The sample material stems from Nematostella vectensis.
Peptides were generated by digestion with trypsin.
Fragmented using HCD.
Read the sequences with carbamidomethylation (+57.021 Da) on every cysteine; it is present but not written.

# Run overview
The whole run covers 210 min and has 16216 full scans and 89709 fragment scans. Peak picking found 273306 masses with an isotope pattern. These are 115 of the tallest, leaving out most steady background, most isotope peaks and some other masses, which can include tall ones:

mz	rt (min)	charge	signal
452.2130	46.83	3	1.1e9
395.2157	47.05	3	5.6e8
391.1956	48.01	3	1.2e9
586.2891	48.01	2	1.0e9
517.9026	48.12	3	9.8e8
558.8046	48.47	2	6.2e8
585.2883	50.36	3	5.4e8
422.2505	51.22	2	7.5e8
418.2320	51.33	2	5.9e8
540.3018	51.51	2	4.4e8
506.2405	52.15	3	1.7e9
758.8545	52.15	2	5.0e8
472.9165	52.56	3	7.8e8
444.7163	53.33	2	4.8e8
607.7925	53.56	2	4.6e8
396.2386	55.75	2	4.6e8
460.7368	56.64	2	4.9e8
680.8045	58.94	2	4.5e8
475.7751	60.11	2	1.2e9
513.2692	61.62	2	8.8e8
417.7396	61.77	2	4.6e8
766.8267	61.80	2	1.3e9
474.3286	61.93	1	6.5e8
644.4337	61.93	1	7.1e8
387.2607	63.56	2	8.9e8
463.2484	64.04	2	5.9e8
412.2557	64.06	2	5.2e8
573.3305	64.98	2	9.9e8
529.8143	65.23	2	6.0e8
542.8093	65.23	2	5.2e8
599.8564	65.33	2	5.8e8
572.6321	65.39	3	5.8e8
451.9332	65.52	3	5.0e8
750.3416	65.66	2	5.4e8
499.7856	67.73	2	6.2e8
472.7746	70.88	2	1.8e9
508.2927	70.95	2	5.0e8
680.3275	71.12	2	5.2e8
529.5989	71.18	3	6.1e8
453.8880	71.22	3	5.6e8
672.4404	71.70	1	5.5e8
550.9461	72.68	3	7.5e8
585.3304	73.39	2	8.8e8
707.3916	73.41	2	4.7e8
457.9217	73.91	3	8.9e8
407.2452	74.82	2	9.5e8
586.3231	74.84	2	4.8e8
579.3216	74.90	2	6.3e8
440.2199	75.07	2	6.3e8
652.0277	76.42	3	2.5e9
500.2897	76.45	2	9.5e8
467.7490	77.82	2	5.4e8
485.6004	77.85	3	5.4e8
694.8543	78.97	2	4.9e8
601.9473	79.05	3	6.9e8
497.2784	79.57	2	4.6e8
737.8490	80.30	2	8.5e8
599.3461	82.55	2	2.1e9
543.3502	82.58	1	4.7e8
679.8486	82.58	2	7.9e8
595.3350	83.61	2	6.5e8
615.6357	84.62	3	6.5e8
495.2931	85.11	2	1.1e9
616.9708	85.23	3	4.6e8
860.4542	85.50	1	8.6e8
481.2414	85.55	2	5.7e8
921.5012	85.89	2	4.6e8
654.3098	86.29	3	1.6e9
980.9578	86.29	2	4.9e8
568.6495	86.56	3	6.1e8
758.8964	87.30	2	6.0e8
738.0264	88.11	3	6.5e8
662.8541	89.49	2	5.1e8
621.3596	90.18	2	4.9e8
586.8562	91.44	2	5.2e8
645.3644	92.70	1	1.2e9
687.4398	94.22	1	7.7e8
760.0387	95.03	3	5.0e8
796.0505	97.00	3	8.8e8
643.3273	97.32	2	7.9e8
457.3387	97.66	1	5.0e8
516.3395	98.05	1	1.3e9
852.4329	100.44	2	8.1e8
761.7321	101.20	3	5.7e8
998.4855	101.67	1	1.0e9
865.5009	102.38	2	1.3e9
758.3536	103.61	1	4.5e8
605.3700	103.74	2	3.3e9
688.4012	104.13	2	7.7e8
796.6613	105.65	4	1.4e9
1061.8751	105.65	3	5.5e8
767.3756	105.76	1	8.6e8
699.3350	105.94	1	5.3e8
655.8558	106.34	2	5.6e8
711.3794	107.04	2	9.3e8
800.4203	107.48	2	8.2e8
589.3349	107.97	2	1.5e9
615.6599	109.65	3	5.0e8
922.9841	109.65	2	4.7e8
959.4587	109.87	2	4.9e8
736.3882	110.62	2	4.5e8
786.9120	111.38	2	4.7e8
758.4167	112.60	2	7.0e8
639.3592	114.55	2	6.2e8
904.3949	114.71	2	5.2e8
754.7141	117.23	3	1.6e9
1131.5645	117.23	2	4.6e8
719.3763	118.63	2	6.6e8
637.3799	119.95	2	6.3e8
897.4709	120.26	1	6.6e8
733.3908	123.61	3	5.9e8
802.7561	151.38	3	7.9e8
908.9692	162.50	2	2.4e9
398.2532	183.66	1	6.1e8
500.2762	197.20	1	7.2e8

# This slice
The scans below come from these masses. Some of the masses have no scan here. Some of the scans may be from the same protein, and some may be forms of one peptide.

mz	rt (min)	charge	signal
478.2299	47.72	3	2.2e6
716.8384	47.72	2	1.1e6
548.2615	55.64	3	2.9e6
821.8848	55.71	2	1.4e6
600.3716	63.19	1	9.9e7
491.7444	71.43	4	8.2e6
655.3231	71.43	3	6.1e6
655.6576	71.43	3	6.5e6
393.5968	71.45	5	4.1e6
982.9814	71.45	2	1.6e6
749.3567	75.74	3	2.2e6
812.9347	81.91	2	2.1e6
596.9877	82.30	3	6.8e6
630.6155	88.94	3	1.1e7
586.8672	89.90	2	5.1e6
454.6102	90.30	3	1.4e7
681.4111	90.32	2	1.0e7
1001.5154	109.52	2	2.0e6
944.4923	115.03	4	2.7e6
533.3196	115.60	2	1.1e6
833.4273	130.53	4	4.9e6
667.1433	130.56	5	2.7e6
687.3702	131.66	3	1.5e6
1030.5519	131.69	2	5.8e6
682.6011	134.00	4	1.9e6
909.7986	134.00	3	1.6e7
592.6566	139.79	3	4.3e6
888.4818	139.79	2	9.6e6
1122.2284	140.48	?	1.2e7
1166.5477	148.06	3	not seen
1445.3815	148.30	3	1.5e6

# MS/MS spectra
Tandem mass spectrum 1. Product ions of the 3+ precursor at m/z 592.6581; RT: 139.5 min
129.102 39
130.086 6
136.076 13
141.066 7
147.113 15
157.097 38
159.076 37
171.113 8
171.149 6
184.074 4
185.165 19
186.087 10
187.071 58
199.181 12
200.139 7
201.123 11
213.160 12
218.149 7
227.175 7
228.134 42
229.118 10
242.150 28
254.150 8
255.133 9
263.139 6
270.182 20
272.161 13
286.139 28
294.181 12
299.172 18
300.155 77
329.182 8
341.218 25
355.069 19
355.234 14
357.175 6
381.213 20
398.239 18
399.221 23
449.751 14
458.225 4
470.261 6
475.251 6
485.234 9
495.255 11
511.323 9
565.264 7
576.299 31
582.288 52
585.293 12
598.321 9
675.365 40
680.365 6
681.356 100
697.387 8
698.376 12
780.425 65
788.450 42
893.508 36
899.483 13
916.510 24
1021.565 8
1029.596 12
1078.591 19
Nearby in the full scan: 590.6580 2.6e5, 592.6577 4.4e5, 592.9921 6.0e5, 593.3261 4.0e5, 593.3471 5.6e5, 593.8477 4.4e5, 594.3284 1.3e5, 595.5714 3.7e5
Putative peptide: DALVADLGQLVVSNSFK
Posterior probability: 99%
Peak assignments: 147.11 y1, 294.18 y2, 381.21 y3, 495.26 y4, 582.29 y5, 681.36 y6, 780.43 y7, 893.51 y8, 1021.57 y9, 1078.59 y10, 187.07 b2, 300.16 b3, 399.22 b4, 470.26 b5, 585.29 b6, 698.38 b7, 129.10 y1-H2O, 130.09 y1-NH3, 565.26 y5-NH3, 680.37 b7-H2O, 159.08 a2, 272.16 a3, 171.11 internal VA, 185.17 internal LV-CO, 186.09 internal GQ, 201.12 internal DL-CO, 213.16 internal LV, 229.12 internal DL, 242.15 internal QL, 286.14 internal VAD, 299.17 internal LGQ, 341.22 internal QLV, 355.23 internal ALVA, 357.18 internal ADLG, 398.24 internal GQLV

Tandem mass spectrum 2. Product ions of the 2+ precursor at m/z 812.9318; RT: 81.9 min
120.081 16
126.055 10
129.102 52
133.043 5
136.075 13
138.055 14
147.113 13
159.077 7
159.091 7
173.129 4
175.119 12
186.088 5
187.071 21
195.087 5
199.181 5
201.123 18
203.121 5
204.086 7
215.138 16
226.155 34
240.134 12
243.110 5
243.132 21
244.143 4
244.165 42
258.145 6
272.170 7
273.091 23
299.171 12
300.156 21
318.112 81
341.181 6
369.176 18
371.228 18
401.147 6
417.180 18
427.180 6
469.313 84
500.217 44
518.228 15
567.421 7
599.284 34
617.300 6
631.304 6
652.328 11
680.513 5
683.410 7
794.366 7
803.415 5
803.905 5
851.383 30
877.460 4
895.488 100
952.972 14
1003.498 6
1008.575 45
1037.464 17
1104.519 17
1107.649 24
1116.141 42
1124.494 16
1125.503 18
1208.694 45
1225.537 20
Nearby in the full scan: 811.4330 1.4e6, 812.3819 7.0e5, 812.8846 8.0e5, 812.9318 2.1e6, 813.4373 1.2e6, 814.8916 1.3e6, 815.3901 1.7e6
Putative peptide: DAMVTVLPDVDPKPK
Posterior probability: 99%
Peak assignments: 147.11 y1, 244.17 y2, 469.31 y4, 683.41 y6, 895.49 y8, 1008.58 y9, 1107.65 y10, 1208.69 y11, 187.07 b2, 318.11 b3, 417.18 b4, 518.23 b5, 617.30 b6, 129.10 y1-H2O, 226.16 y2-H2O, 500.22 b5-H2O, 599.28 b6-H2O, 159.08 a2, 173.13 internal VT-CO, 201.12 internal VT, 341.18 internal DPK, 427.18 internal PDVD, 652.33 internal PDVDPK

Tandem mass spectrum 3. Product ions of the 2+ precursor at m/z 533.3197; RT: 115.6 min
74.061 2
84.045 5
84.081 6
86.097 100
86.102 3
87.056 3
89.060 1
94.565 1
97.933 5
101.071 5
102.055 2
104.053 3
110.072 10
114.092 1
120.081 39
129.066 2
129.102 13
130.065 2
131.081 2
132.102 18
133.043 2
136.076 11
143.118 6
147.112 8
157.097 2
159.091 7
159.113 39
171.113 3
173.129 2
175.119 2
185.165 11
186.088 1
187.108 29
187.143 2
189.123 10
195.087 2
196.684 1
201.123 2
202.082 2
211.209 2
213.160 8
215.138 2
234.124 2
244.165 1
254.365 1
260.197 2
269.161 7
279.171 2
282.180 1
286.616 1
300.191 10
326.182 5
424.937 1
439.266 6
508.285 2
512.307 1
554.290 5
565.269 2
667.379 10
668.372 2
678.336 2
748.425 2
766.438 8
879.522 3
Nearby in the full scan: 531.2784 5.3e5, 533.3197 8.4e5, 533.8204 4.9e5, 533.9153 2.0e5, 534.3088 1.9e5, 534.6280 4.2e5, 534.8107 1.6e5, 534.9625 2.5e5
Putative peptide: SVLVLDLGHL
Posterior probability: 99%
Peak assignments: 132.10 y1, 269.16 y2, 326.18 y3, 439.27 y4, 554.29 y5, 667.38 y6, 766.44 y7, 879.52 y8, 187.11 b2, 300.19 b3, 114.09 y1-H2O, 282.18 b3-H2O, 159.11 a2, 143.12 internal LG-CO, 171.11 internal LG, 185.17 internal VL-CO, 195.09 internal GH, 213.16 internal VL, 86.10 imm L/I, 110.07 imm H

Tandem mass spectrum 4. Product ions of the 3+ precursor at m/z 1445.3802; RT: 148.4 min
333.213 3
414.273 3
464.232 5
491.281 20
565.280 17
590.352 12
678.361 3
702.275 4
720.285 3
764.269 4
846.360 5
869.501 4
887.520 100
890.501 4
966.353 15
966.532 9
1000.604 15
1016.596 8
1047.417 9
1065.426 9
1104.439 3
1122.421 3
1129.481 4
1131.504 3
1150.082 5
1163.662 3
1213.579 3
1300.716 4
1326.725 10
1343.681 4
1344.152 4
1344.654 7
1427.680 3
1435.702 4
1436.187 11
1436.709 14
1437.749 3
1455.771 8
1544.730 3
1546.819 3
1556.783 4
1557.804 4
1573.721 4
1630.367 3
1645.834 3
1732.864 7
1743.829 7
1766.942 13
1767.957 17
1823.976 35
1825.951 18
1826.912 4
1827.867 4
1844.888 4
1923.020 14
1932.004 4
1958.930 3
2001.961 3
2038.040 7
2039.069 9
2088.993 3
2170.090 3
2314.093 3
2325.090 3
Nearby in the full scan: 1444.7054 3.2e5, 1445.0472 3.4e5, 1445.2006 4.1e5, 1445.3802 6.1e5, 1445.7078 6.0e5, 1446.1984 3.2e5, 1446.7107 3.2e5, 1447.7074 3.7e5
Putative peptide: YEDTVTHPDAPFSLGITLENLSAQSTDENWIPSIVGTSVK as its M+2 isotope
Posterior probability: 85%
Peak assignments: 333.21 y3, 491.28 y5, 590.35 y6, 887.52 y9, 1000.60 y10, 1300.72 y12, 1645.83 y15, 1732.86 y16, 1932.00 y18, 846.36 b7, 1129.48 b10, 1573.72 b14, 1743.83 b16, 1844.89 b17, 2314.09 b21, 1344.15 b25^2+, 869.50 y9-H2O, 2001.96 y19-NH3, 1344.65 b25^2+ 13C

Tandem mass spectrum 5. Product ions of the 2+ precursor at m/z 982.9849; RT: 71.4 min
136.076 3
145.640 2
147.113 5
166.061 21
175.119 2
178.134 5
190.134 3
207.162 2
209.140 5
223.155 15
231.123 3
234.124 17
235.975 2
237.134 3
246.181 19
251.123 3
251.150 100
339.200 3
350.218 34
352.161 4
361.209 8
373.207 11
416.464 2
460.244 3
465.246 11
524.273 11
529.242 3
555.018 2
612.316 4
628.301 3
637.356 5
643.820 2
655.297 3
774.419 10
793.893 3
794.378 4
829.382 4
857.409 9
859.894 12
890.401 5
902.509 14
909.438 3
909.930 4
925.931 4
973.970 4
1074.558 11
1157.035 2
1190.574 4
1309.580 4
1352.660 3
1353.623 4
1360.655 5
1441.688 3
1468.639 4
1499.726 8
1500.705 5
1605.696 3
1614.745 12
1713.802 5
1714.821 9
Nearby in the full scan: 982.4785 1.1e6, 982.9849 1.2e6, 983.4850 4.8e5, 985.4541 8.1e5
Putative peptide: LHVDFYDGDKHLYDVK as its M+1 isotope
Posterior probability: 99%
Peak assignments: 147.11 y1, 246.18 y2, 361.21 y3, 524.27 y4, 637.36 y5, 774.42 y6, 902.51 y7, 1074.56 y9, 1352.66 y11, 1499.73 y12, 1614.75 y13, 1713.80 y14, 857.41 y14^2+, 925.93 y15^2+, 251.15 b2, 350.22 b3, 465.25 b4, 612.32 b5, 890.40 b7, 859.89 b14^2+, 909.44 b15^2+, 1309.58 b11-H2O, 655.30 b11-H2O^2+, 223.16 a2, 973.97 p-NH3^2+, 209.14 internal HV-CO, 237.13 internal HV, 352.16 internal HVD, 529.24 internal HLYD, 136.08 imm Y

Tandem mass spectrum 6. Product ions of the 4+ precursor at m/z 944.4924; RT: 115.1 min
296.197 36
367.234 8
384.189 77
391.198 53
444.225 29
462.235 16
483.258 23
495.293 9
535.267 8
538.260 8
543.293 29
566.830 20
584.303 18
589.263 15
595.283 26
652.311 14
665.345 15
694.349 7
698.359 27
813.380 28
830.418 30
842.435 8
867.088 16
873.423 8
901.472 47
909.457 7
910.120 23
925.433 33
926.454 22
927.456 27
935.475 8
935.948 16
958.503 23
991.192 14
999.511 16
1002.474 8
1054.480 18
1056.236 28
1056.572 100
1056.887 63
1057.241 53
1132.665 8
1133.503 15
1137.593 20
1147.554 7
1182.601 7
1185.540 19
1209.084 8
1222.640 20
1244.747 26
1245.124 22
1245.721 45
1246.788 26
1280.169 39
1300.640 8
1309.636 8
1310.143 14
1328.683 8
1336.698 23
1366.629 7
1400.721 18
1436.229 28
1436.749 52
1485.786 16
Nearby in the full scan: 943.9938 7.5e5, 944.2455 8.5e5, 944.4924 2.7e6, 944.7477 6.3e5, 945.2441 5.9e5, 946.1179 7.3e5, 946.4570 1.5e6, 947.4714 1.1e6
Putative peptide: NLYSEPVVAQIDGLYLLVRPNTGIHYNAEKEEK as its M+2 isotope
Posterior probability: 80%
Other contenders: NLYSEPVVAQ(+0.98)IDGLYLLVRPNTGIHYNAEKEEK as its M+1 isotope, probability 5%
A deamidated peptide is hard to tell from a heavier isotope of the unmodified one.
Peak assignments, taking the likeliest candidate: 1147.55 y9, 999.51 y17^2+, 1137.59 y19^2+, 1222.64 y21^2+, 1280.17 y22^2+, 1336.70 y23^2+, 1400.72 y24^2+, 1436.23 y25^2+, 1485.79 y26^2+, 1056.24 y28^3+, 1182.60 y31^3+, 391.20 b3, 1300.64 y11-NH3, 589.26 b5-H2O, 296.20 internal PVV, 367.23 internal PVVA, 495.29 internal PVVAQ, 1056.57 y28^3+ 13C

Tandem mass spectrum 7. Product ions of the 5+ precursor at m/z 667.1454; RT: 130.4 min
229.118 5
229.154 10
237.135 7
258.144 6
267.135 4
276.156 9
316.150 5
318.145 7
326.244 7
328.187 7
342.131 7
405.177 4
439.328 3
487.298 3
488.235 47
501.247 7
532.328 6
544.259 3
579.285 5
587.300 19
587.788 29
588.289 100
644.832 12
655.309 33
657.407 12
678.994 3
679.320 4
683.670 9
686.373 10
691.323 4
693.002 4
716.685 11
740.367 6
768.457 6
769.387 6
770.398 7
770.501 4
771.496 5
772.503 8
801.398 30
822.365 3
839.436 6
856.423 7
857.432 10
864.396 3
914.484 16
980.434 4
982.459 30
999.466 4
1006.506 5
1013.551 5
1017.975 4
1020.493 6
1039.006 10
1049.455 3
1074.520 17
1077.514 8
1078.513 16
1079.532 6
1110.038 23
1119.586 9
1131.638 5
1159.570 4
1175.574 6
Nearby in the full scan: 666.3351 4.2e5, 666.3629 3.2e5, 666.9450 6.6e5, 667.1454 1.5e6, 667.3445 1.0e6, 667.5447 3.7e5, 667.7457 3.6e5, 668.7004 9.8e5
Putative peptide: VHLQFDDKDTIAHDVNDIAAVVIDVVPDEK as its M+1 isotope
Posterior probability: 90%
Peak assignments: 276.16 y2, 488.24 y4, 587.30 y5, 686.37 y6, 801.40 y7, 914.48 y8, 1013.55 y9, 237.14 b2, 740.37 b6, 982.46 b17^2+, 655.31 b17^3+, 1039.01 b18^2+, 693.00 b18^3+, 1074.52 b19^2+, 716.69 b19^3+, 1110.04 b20^2+, 1159.57 b21^2+, 258.14 y2-H2O, 229.12 internal DI, 328.19 internal VID, 342.13 internal PDE

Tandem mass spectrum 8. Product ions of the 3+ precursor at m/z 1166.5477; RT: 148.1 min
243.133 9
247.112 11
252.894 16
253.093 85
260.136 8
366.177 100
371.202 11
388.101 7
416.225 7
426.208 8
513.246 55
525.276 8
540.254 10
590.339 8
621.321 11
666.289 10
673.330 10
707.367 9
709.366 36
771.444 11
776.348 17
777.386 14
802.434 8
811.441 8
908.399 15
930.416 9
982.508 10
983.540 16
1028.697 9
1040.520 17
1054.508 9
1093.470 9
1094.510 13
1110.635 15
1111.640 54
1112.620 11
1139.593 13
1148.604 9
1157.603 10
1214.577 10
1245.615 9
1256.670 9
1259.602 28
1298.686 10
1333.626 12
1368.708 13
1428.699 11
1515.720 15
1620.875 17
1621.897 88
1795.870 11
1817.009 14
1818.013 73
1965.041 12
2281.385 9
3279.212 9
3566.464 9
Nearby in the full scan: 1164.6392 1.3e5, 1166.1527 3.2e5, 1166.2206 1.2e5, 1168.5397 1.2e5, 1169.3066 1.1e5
Putative peptide: HDVGEGAIELGSSVWAWWSGINYYNAYVSHK as its M+2 isotope
Posterior probability: 60%
Peak assignments: 371.20 y3, 1428.70 y12, 1515.72 y13, 253.09 b2, 666.29 b7, 908.40 b9, 1333.63 b14-H2O

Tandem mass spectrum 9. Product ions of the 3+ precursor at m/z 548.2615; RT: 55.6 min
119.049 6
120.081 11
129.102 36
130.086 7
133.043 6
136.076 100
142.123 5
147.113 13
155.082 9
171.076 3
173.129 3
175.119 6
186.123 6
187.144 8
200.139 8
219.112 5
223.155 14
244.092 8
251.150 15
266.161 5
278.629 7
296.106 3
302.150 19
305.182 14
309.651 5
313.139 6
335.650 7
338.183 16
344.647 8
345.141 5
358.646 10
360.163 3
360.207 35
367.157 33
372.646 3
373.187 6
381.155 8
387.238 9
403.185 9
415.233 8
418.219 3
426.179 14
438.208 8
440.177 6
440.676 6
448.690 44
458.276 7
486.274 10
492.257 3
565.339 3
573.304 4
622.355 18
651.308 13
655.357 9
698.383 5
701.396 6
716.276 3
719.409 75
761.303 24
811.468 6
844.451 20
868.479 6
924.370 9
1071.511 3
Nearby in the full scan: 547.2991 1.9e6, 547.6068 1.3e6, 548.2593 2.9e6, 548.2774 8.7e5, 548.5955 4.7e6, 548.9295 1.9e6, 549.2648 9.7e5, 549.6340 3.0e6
Putative peptide: HKGDCYYPGFIASK
Posterior probability: 99%
Peak assignments: 147.11 y1, 305.18 y3, 565.34 y5, 622.36 y6, 719.41 y7, 360.21 y7^2+, 266.16 b2, 438.21 b4, 761.30 b6, 381.16 b6^2+, 924.37 b7, 129.10 y1-H2O, 130.09 y1-NH3, 701.40 y7-H2O, 372.65 b6-NH3^2+, 155.08 internal PG, 186.12 internal KG, 302.15 internal PGF, 415.23 internal PGFI, 486.27 internal PGFIA, 573.30 internal PGFIAS, 120.08 imm F, 133.04 imm C(cam), 136.08 imm Y

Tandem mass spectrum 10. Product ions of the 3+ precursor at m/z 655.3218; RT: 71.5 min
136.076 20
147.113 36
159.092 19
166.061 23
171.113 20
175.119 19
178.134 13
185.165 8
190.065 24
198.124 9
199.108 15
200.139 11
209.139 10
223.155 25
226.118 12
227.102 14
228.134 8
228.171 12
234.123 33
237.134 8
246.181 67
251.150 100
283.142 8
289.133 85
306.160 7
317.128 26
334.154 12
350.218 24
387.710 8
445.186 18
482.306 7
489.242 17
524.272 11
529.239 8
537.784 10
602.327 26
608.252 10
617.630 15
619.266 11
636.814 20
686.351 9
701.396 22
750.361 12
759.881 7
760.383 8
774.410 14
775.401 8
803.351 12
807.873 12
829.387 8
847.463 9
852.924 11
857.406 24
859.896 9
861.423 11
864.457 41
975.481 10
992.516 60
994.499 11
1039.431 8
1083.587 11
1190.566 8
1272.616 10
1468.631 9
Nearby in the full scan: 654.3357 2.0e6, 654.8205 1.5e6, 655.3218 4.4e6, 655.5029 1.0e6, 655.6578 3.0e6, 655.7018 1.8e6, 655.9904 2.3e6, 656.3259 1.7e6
Putative peptide: LHVDFYDGDKHLYDVK
Posterior probability: 99%
Peak assignments: 147.11 y1, 246.18 y2, 524.27 y4, 774.41 y6, 387.71 y6^2+, 537.78 y9^2+, 750.36 y12^2+, 807.87 y13^2+, 857.41 y14^2+, 617.63 y15^3+, 251.15 b2, 350.22 b3, 859.90 b14^2+, 228.17 y2-H2O, 223.16 a2, 529.24 internal HLYD, 136.08 imm Y

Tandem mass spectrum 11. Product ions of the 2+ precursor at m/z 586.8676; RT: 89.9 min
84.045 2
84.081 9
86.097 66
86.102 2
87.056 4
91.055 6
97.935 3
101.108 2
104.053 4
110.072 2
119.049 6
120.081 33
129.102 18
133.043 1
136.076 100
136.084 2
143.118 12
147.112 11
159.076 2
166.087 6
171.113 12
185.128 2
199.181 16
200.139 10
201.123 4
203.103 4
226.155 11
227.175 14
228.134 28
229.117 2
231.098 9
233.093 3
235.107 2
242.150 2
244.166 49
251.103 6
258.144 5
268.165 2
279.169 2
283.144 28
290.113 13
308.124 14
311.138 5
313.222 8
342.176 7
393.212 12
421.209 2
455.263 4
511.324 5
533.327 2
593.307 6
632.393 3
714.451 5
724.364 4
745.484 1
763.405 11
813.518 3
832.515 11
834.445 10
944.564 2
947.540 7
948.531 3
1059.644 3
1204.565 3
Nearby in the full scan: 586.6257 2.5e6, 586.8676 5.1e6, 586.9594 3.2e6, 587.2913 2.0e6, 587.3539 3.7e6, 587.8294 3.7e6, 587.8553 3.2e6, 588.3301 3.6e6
Putative peptide: LGGISLVVTSVK
Posterior probability: 99%
Peak assignments: 147.11 y1, 533.33 y5, 632.39 y6, 745.48 y7, 832.52 y8, 1059.64 y11, 171.11 b2, 228.13 b3, 129.10 y1-H2O, 143.12 a2, 200.14 a3, 258.14 internal GIS, 84.08 imm K-NH3, 86.10 imm L/I, 101.11 imm K

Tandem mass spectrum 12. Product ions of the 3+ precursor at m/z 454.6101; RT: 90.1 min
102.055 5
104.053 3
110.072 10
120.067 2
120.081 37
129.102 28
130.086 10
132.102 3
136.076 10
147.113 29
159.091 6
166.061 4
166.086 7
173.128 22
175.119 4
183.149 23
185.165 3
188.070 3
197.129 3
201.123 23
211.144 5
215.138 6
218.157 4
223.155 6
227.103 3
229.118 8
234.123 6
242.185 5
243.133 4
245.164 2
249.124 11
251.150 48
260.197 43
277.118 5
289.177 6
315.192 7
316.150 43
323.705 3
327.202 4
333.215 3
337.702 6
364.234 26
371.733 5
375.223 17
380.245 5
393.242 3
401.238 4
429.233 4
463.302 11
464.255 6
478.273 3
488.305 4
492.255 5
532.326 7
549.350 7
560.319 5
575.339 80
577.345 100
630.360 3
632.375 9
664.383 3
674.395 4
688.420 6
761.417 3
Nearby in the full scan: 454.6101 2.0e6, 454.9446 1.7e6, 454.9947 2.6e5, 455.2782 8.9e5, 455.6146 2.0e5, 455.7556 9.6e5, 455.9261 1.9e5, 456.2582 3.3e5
Putative peptide: LHIVNPISIDLK
Posterior probability: 99%
Peak assignments: 147.11 y1, 260.20 y2, 375.22 y3, 488.31 y4, 575.34 y5, 688.42 y6, 393.24 y7^2+, 251.15 b2, 364.23 b3, 463.30 b4, 577.35 b5, 289.18 b5^2+, 674.40 b6, 337.70 b6^2+, 129.10 y1-H2O, 130.09 y1-NH3, 242.19 y2-H2O, 560.32 b5-NH3, 223.16 a2, 549.35 a5, 173.13 internal IS-CO, 183.15 internal PI-CO, 201.12 internal IS, 211.14 internal PI, 229.12 internal ID, 316.15 internal SID, 327.20 internal IVN, 429.23 internal ISID, 110.07 imm H

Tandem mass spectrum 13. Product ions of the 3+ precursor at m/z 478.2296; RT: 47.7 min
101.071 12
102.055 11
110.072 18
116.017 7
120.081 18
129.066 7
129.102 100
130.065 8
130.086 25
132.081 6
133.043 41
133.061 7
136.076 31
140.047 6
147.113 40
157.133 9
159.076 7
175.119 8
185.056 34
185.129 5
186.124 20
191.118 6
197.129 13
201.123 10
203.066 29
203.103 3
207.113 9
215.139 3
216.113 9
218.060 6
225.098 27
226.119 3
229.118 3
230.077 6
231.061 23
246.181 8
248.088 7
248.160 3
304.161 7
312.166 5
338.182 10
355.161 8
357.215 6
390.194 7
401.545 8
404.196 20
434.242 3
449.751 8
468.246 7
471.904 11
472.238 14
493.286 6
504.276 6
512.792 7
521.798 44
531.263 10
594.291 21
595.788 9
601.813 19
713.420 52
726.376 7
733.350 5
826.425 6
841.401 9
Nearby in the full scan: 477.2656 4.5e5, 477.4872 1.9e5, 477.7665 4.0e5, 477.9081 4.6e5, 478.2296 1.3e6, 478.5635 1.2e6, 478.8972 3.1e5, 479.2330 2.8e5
Putative peptide: DDCGSGKPQEIVK
Posterior probability: 99%
Peak assignments: 147.11 y1, 246.18 y2, 713.42 y6, 357.22 y6^2+, 493.29 y9^2+, 521.80 y10^2+, 601.81 y11^2+, 401.55 y11^3+, 231.06 b2, 129.10 y1-H2O, 130.09 y1-NH3, 512.79 y10-H2O^2+, 203.07 a2, 355.16 internal PQE, 468.25 internal PQEI, 101.07 imm Q, 102.06 imm E, 133.04 imm C(cam)

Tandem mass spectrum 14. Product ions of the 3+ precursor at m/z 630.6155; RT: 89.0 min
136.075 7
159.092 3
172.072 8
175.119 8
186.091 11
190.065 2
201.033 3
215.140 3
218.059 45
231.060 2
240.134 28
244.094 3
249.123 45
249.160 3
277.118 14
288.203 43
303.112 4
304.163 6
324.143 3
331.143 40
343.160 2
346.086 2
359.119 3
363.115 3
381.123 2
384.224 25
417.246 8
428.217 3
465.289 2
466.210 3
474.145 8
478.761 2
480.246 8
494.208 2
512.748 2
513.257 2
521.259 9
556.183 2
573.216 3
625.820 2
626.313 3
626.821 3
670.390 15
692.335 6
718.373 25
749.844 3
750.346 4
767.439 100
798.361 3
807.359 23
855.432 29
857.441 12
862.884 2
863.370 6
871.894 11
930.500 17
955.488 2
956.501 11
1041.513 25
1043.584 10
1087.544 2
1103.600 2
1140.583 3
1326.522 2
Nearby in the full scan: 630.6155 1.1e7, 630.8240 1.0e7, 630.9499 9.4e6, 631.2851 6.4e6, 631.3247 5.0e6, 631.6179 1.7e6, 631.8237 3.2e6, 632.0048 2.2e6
Putative peptide: FEDDDQVWHSVDEIR
Posterior probability: 99%
Peak assignments: 175.12 y1, 288.20 y2, 417.25 y3, 718.37 y6, 855.43 y7, 428.22 y7^2+, 1041.51 y8, 521.26 y8^2+, 1140.58 y9, 692.34 y11^2+, 749.84 y12^2+, 807.36 y13^2+, 871.89 y14^2+, 277.12 b2, 512.75 y8-NH3^2+, 625.82 y10-H2O^2+, 626.31 y10-NH3^2+, 798.36 y13-H2O^2+, 862.88 y14-H2O^2+, 863.37 y14-NH3^2+, 249.12 a2, 343.16 internal DQV, 346.09 internal DDD, 359.12 internal DDQ, 474.15 internal DDDQ, 159.09 imm W, 750.35 y12^2+ 13C
Apparently also in the isolation window: GCLYPPLGDIR, 2+, precursor 630.82. Ions: 218.06 b2, 331.14 b3, 494.21 b4, 670.39 y6, 767.44 y7, 930.50 y8, 1043.58 y9

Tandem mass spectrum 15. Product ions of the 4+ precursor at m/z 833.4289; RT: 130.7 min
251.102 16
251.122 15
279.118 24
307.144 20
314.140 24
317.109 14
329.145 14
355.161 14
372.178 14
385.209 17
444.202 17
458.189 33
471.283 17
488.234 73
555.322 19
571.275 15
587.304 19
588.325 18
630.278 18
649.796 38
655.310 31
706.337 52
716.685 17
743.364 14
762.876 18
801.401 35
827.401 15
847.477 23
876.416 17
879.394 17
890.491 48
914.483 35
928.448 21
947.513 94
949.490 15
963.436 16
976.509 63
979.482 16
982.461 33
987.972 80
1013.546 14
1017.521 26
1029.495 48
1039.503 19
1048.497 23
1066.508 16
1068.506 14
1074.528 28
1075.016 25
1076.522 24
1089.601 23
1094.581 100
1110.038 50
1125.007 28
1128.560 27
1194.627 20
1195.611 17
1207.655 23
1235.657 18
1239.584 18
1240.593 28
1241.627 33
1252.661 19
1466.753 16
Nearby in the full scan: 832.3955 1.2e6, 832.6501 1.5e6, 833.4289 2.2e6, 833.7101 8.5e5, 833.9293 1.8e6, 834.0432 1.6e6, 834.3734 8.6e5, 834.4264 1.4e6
Putative peptide: VHLQFDDKDTIAHDVNDIAAVVIDVVPDEK
Posterior probability: 90%
Peak assignments: 488.23 y4, 587.30 y5, 801.40 y7, 914.48 y8, 1013.55 y9, 982.46 b17^2+, 655.31 b17^3+, 1074.53 b19^2+, 716.69 b19^3+, 1110.04 b20^2+

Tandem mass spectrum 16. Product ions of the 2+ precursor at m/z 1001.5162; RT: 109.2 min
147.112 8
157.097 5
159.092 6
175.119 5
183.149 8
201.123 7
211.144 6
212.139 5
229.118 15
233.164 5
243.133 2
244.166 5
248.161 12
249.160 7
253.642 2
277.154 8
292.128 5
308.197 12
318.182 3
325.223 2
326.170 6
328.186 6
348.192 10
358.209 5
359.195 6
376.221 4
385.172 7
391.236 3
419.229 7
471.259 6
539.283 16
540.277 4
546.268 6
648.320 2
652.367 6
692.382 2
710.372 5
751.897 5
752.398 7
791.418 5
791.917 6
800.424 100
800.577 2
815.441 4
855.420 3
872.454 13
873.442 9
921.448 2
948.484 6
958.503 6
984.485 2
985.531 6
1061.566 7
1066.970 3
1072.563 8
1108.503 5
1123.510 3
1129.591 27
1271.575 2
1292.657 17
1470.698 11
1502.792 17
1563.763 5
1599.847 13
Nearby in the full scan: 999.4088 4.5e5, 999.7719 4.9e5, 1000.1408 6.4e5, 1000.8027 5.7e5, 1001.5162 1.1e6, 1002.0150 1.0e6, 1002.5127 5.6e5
Putative peptide: LYAAIGYSENEVITSFPK
Posterior probability: 90%
Peak assignments: 147.11 y1, 244.17 y2, 391.24 y3, 1470.70 y13, 277.15 b2, 348.19 b3, 419.23 b4, 752.40 b7, 249.16 a2

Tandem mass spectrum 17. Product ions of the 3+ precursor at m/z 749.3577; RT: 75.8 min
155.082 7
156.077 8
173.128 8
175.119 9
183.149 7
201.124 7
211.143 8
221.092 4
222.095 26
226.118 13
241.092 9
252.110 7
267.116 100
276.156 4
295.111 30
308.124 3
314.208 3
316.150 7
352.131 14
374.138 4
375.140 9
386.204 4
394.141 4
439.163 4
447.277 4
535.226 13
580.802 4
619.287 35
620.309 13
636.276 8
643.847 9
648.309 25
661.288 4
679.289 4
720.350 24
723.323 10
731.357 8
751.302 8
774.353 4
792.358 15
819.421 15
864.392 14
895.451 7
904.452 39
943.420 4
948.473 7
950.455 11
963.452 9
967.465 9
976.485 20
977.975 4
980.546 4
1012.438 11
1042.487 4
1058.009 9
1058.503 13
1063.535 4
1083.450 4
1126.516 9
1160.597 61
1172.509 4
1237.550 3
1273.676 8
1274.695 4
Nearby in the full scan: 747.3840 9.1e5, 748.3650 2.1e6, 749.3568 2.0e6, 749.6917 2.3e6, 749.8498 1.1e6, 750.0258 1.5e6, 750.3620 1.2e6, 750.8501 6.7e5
Putative peptide: MYGSPGEGGHLPLMVTSQQEK
Posterior probability: 99%
Peak assignments: 276.16 y2, 720.35 y6, 819.42 y7, 950.46 y8, 1063.54 y9, 1160.60 y10, 580.80 y10^2+, 1273.68 y11, 904.45 y17^2+, 976.49 y19^2+, 1058.01 y20^2+, 295.11 b2, 352.13 b3, 439.16 b4, 386.20 y3-H2O, 895.45 y17-H2O^2+, 967.47 y19-H2O^2+, 267.12 a2, 155.08 internal PG, 173.13 internal VT-CO, 183.15 internal LP-CO, 201.12 internal VT, 211.14 internal LP, 221.09 internal YG, 252.11 internal GGH, 308.12 internal YGS, 535.23 internal PGEGGH, 1058.50 y20^2+ 13C

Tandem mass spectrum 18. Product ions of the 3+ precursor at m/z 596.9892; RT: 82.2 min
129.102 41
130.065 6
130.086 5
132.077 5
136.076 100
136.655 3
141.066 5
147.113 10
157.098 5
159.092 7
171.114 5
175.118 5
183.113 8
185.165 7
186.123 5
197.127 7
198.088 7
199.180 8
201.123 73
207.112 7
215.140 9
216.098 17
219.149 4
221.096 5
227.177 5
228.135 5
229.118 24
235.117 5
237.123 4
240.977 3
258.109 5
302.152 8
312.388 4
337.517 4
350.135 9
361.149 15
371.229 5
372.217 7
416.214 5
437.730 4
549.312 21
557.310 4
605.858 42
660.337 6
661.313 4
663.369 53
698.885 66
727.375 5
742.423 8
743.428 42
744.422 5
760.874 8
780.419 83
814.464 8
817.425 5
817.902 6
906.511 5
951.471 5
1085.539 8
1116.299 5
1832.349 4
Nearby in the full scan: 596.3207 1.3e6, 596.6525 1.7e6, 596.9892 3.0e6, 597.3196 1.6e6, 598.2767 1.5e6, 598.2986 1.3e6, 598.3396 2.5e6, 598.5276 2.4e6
Putative peptide: DLYADLAQRPSAQAIR as its M+1 isotope
Posterior probability: 90%
Peak assignments: 175.12 y1, 742.42 y7, 549.31 y10^2+, 605.86 y11^2+, 663.37 y12^2+, 698.89 y13^2+, 780.42 y14^2+, 229.12 b2, 201.12 a2, 350.14 internal YAD, 136.08 imm Y, 743.43 y7 13C

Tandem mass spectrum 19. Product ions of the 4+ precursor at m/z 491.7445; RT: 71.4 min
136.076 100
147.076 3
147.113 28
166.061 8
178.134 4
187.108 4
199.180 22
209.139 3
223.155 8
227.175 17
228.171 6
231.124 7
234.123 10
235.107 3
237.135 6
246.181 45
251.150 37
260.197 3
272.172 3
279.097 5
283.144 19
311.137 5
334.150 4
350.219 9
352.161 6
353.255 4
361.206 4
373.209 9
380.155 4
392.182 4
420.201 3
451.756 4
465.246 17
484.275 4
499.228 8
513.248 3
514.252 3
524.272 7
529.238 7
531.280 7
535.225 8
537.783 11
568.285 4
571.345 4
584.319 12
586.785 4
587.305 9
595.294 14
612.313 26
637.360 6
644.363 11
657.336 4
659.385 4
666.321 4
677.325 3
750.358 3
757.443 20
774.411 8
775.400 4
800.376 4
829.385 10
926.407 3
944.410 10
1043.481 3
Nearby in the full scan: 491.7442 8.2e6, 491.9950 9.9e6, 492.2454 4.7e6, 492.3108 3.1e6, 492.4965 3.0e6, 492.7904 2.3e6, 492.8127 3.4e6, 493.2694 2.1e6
Same neutral mass as scan 10, in a different charge state and at about the same time. Shared peaks include scan 10's b2, b3, y1, y2, y4, y6, y9^2+ and y12^2+.
Putative peptide: LHVDFYDGDKHLYDVK
Posterior probability: 99%
Peak assignments: 147.11 y1, 246.18 y2, 361.21 y3, 524.27 y4, 637.36 y5, 774.41 y6, 451.76 y7^2+, 537.78 y9^2+, 595.29 y10^2+, 750.36 y12^2+, 251.15 b2, 350.22 b3, 465.25 b4, 612.31 b5, 228.17 y2-H2O, 586.79 y10-NH3^2+, 223.16 a2, 584.32 a5, 209.14 internal HV-CO, 237.14 internal HV, 279.10 internal YD, 283.14 internal FY-CO, 311.14 internal FY, 352.16 internal HVD, 392.18 internal LYD, 499.23 internal HVDF, 529.24 internal HLYD, 136.08 imm Y
Apparently also in the isolation window: ILILASPEK, 2+, precursor 492.31. Ions: 227.18 b2, 373.21 y3, 531.28 y5, 644.36 y6, 757.44 y7

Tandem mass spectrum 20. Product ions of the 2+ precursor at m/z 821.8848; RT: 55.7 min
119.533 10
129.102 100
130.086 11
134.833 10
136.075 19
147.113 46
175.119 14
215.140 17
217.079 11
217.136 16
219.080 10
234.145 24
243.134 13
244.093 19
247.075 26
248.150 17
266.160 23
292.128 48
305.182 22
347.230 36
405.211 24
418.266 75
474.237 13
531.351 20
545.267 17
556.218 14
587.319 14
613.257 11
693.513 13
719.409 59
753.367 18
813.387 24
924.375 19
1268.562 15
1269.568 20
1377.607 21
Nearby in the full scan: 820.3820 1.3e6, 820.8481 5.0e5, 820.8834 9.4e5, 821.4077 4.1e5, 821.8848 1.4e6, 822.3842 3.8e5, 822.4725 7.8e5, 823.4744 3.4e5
The same neutral mass as scan 9, in a different charge state and at about the same time. The peaks in common include that scan's b2, b7, y1, y3 and y7.
Putative peptide: HKGDCYYPGFIASK
Posterior probability: 99%
Peak assignments: 147.11 y1, 234.15 y2, 305.18 y3, 418.27 y4, 719.41 y7, 1377.61 y12, 266.16 b2, 924.38 b7, 613.26 b10^2+, 129.10 y1-H2O, 130.09 y1-NH3, 248.15 b2-H2O, 136.08 imm Y

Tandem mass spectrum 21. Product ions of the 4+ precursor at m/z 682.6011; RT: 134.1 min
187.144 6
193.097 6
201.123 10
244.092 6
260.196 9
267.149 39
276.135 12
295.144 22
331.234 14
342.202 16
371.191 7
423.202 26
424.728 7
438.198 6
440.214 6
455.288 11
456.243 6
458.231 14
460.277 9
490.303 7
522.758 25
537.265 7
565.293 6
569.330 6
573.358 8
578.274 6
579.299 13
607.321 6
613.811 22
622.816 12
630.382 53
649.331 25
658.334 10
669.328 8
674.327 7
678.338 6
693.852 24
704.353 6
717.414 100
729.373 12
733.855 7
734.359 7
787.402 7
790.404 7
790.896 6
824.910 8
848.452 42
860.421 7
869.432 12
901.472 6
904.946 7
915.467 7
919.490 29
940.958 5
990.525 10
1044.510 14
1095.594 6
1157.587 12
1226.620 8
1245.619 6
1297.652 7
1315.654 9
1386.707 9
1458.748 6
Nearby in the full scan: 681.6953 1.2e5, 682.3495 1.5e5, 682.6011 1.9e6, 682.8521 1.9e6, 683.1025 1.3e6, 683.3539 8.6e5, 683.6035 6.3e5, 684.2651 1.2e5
Putative peptide: FFQPPQDVHLQELSAAAMSGLEALK
Posterior probability: 99%
Peak assignments: 260.20 y2, 331.23 y3, 460.28 y4, 573.36 y5, 630.38 y6, 717.41 y7, 848.45 y8, 424.73 y8^2+, 919.49 y9, 990.53 y10, 295.14 b2, 423.20 b3, 669.33 b11^2+, 733.86 b12^2+, 790.40 b13^2+, 869.43 b15^2+, 904.95 b16^2+, 901.47 y9-H2O, 824.91 b14-H2O^2+, 860.42 b15-H2O^2+, 267.15 a2, 678.34 p-NH3^4+, 201.12 internal LS, 244.09 internal QD, 276.14 internal FQ, 371.19 internal LQE, 438.20 internal PPQD, 440.21 internal PQDV, 537.27 internal PPQDV, 674.33 internal PPQDVH, 734.36 b12^2+ 13C

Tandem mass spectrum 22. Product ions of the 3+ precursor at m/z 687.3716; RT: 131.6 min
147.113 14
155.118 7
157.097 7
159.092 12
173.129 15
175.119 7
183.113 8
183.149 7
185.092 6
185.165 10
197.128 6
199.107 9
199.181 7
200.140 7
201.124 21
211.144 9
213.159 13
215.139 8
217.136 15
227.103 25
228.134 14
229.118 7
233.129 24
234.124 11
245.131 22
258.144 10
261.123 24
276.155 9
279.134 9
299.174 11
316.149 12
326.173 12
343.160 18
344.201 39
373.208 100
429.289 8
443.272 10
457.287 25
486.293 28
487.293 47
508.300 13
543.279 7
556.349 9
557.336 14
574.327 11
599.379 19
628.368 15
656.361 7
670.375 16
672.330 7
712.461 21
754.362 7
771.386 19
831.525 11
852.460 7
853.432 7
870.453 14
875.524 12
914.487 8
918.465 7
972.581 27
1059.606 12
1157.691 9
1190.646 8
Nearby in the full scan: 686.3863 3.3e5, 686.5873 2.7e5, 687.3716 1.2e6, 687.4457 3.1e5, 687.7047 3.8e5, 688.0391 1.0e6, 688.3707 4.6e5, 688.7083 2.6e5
Putative peptide: VTDINLDVMSPYILIPEK
Posterior probability: 99%
Peak assignments: 147.11 y1, 276.16 y2, 373.21 y3, 486.29 y4, 599.38 y5, 712.46 y6, 875.52 y7, 972.58 y8, 1059.61 y9, 1190.65 y10, 201.12 b2, 316.15 b3, 543.28 b5, 656.36 b6, 771.39 b7, 870.45 b8, 258.14 y2-H2O, 183.11 b2-H2O, 754.36 b7-NH3, 853.43 b8-NH3, 173.13 a2, 628.37 a6, 157.10 internal SP-CO, 183.15 internal IP-CO, 185.09 internal SP, 199.11 internal PE-CO, 200.14 internal IN-CO, 211.14 internal IP, 227.10 internal PE, 228.13 internal IN, 229.12 internal DI, 233.13 internal PY-CO, 261.12 internal PY, 343.16 internal DIN, 487.29 internal PYIL

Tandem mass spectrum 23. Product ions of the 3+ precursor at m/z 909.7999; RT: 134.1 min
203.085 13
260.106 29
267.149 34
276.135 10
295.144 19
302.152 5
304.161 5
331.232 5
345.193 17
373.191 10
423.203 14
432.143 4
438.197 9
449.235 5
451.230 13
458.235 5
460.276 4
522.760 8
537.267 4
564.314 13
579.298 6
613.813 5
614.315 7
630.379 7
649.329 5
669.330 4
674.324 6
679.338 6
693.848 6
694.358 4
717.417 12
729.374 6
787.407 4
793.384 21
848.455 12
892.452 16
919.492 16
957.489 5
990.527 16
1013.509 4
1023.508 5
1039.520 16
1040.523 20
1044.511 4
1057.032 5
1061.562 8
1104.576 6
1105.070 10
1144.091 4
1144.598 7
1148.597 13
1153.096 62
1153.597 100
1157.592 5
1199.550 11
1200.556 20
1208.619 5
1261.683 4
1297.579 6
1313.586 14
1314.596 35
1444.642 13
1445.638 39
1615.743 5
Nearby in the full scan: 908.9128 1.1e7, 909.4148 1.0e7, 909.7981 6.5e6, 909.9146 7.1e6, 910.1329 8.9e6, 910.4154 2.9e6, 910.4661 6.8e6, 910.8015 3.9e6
The same neutral mass as scan 21, in a different charge state and at about the same time. Shared peaks include that scan's b11^2+, y3, y4, y6, y7, y8, y9 and y10.
Putative peptide: FFQPPQDVHLQELSAAAMSGLEALK
Posterior probability: 99%
Peak assignments: 331.23 y3, 460.28 y4, 630.38 y6, 717.42 y7, 848.46 y8, 919.49 y9, 990.53 y10, 1061.56 y11, 1148.60 y12, 1261.68 y13, 1104.58 y21^2+, 1153.10 y22^2+, 295.14 b2, 423.20 b3, 669.33 b11^2+, 1144.09 y22-H2O^2+, 1208.62 y23-NH3^2+, 267.15 a2, 438.20 internal PPQD, 537.27 internal PPQDV, 674.32 internal PPQDVH, 1105.07 y21^2+ 13C, 1144.60 y22-H2O^2+ 13C, 1153.60 y22^2+ 13C
Apparently also in the isolation window: AMGIMNCFVNDIFER, 2+, precursor 908.91. Ions: 203.09 b2, 260.11 b3, 304.16 y2, 373.19 b4, 451.23 y3, 564.31 y4, 679.34 y5, 793.38 y6, 892.45 y7, 1039.52 y8, 1199.55 y9, 1313.59 y10, 1444.64 y11

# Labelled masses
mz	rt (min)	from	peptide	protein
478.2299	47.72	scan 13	DDCGSGKPQEIVK	Tudor domain-containing protein (A7SP53)
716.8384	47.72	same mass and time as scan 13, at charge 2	DDCGSGKPQEIVK	Tudor domain-containing protein (A7SP53)
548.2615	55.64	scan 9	HKGDCYYPGFIASK	Tudor domain-containing protein (A7SP53)
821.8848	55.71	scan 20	HKGDCYYPGFIASK	Tudor domain-containing protein (A7SP53)
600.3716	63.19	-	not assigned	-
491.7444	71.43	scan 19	LHVDFYDGDKHLYDVK	Tudor domain-containing protein (A7SP53)
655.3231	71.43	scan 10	LHVDFYDGDKHLYDVK	Tudor domain-containing protein (A7SP53)
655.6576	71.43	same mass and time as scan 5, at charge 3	LHVDFYDGDKHLYDVK as its M+1 isotope	Tudor domain-containing protein (A7SP53)
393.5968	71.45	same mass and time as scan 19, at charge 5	LHVDFYDGDKHLYDVK	Tudor domain-containing protein (A7SP53)
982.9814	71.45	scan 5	LHVDFYDGDKHLYDVK as its M+1 isotope	Tudor domain-containing protein (A7SP53)
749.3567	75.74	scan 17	MYGSPGEGGHLPLMVTSQQEK	Tudor domain-containing protein (A7SP53)
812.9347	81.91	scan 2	DAMVTVLPDVDPKPK	Tudor domain-containing protein (A7SP53)
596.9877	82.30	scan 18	DLYADLAQRPSAQAIR as its M+1 isotope	Tudor domain-containing protein (A7SP53)
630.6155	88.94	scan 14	FEDDDQVWHSVDEIR	Tudor domain-containing protein (A7SP53)
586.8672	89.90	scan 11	LGGISLVVTSVK	Tudor domain-containing protein (A7SP53)
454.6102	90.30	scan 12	LHIVNPISIDLK	Tudor domain-containing protein (A7SP53)
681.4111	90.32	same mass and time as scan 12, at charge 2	LHIVNPISIDLK	Tudor domain-containing protein (A7SP53)
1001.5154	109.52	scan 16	LYAAIGYSENEVITSFPK	Tudor domain-containing protein (A7SP53)
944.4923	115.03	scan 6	NLYSEPVVAQIDGLYLLVRPNTGIHYNAEKEEK as its M+2 isotope (uncertain)	Tudor domain-containing protein (A7SP53)
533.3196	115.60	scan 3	SVLVLDLGHL	Tudor domain-containing protein (A7SP53)
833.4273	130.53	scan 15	VHLQFDDKDTIAHDVNDIAAVVIDVVPDEK	Tudor domain-containing protein (A7SP53)
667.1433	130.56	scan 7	VHLQFDDKDTIAHDVNDIAAVVIDVVPDEK as its M+1 isotope	Tudor domain-containing protein (A7SP53)
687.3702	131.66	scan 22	VTDINLDVMSPYILIPEK	Tudor domain-containing protein (A7SP53)
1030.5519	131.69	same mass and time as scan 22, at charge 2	VTDINLDVMSPYILIPEK	Tudor domain-containing protein (A7SP53)
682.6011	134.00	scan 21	FFQPPQDVHLQELSAAAMSGLEALK	Tudor domain-containing protein (A7SP53)
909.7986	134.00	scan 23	FFQPPQDVHLQELSAAAMSGLEALK	Tudor domain-containing protein (A7SP53)
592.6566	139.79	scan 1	DALVADLGQLVVSNSFK	Tudor domain-containing protein (A7SP53)
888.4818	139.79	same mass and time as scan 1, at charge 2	DALVADLGQLVVSNSFK	Tudor domain-containing protein (A7SP53)
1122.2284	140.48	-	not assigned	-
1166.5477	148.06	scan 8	HDVGEGAIELGSSVWAWWSGINYYNAYVSHK as its M+2 isotope (uncertain)	Tudor domain-containing protein (A7SP53), if the peptide is right
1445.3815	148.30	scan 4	YEDTVTHPDAPFSLGITLENLSAQSTDENWIPSIVGTSVK as its M+2 isotope	Tudor domain-containing protein (A7SP53)

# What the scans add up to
- Scans 1, 2, 3, 4, 5, 6, 7, 9, 10, 11, 12, 13, 14, 15, 16, 17, 18, 19, 20, 21, 22 and 23: 17 peptides of Tudor domain-containing protein (NEMVEDRAFT_v1g246510, A7SP53). These scans cover residues 73-105, 167-206, 512-529, 549-561, 566-581, 591-611, 658-682, 698-715, 723-732, 791-802, 1049-1060, 1219-1235, 1720-1749, 1824-1837, 1910-1924 and 1965-1995 of its 3755 residues. Scan 8 may belong here too.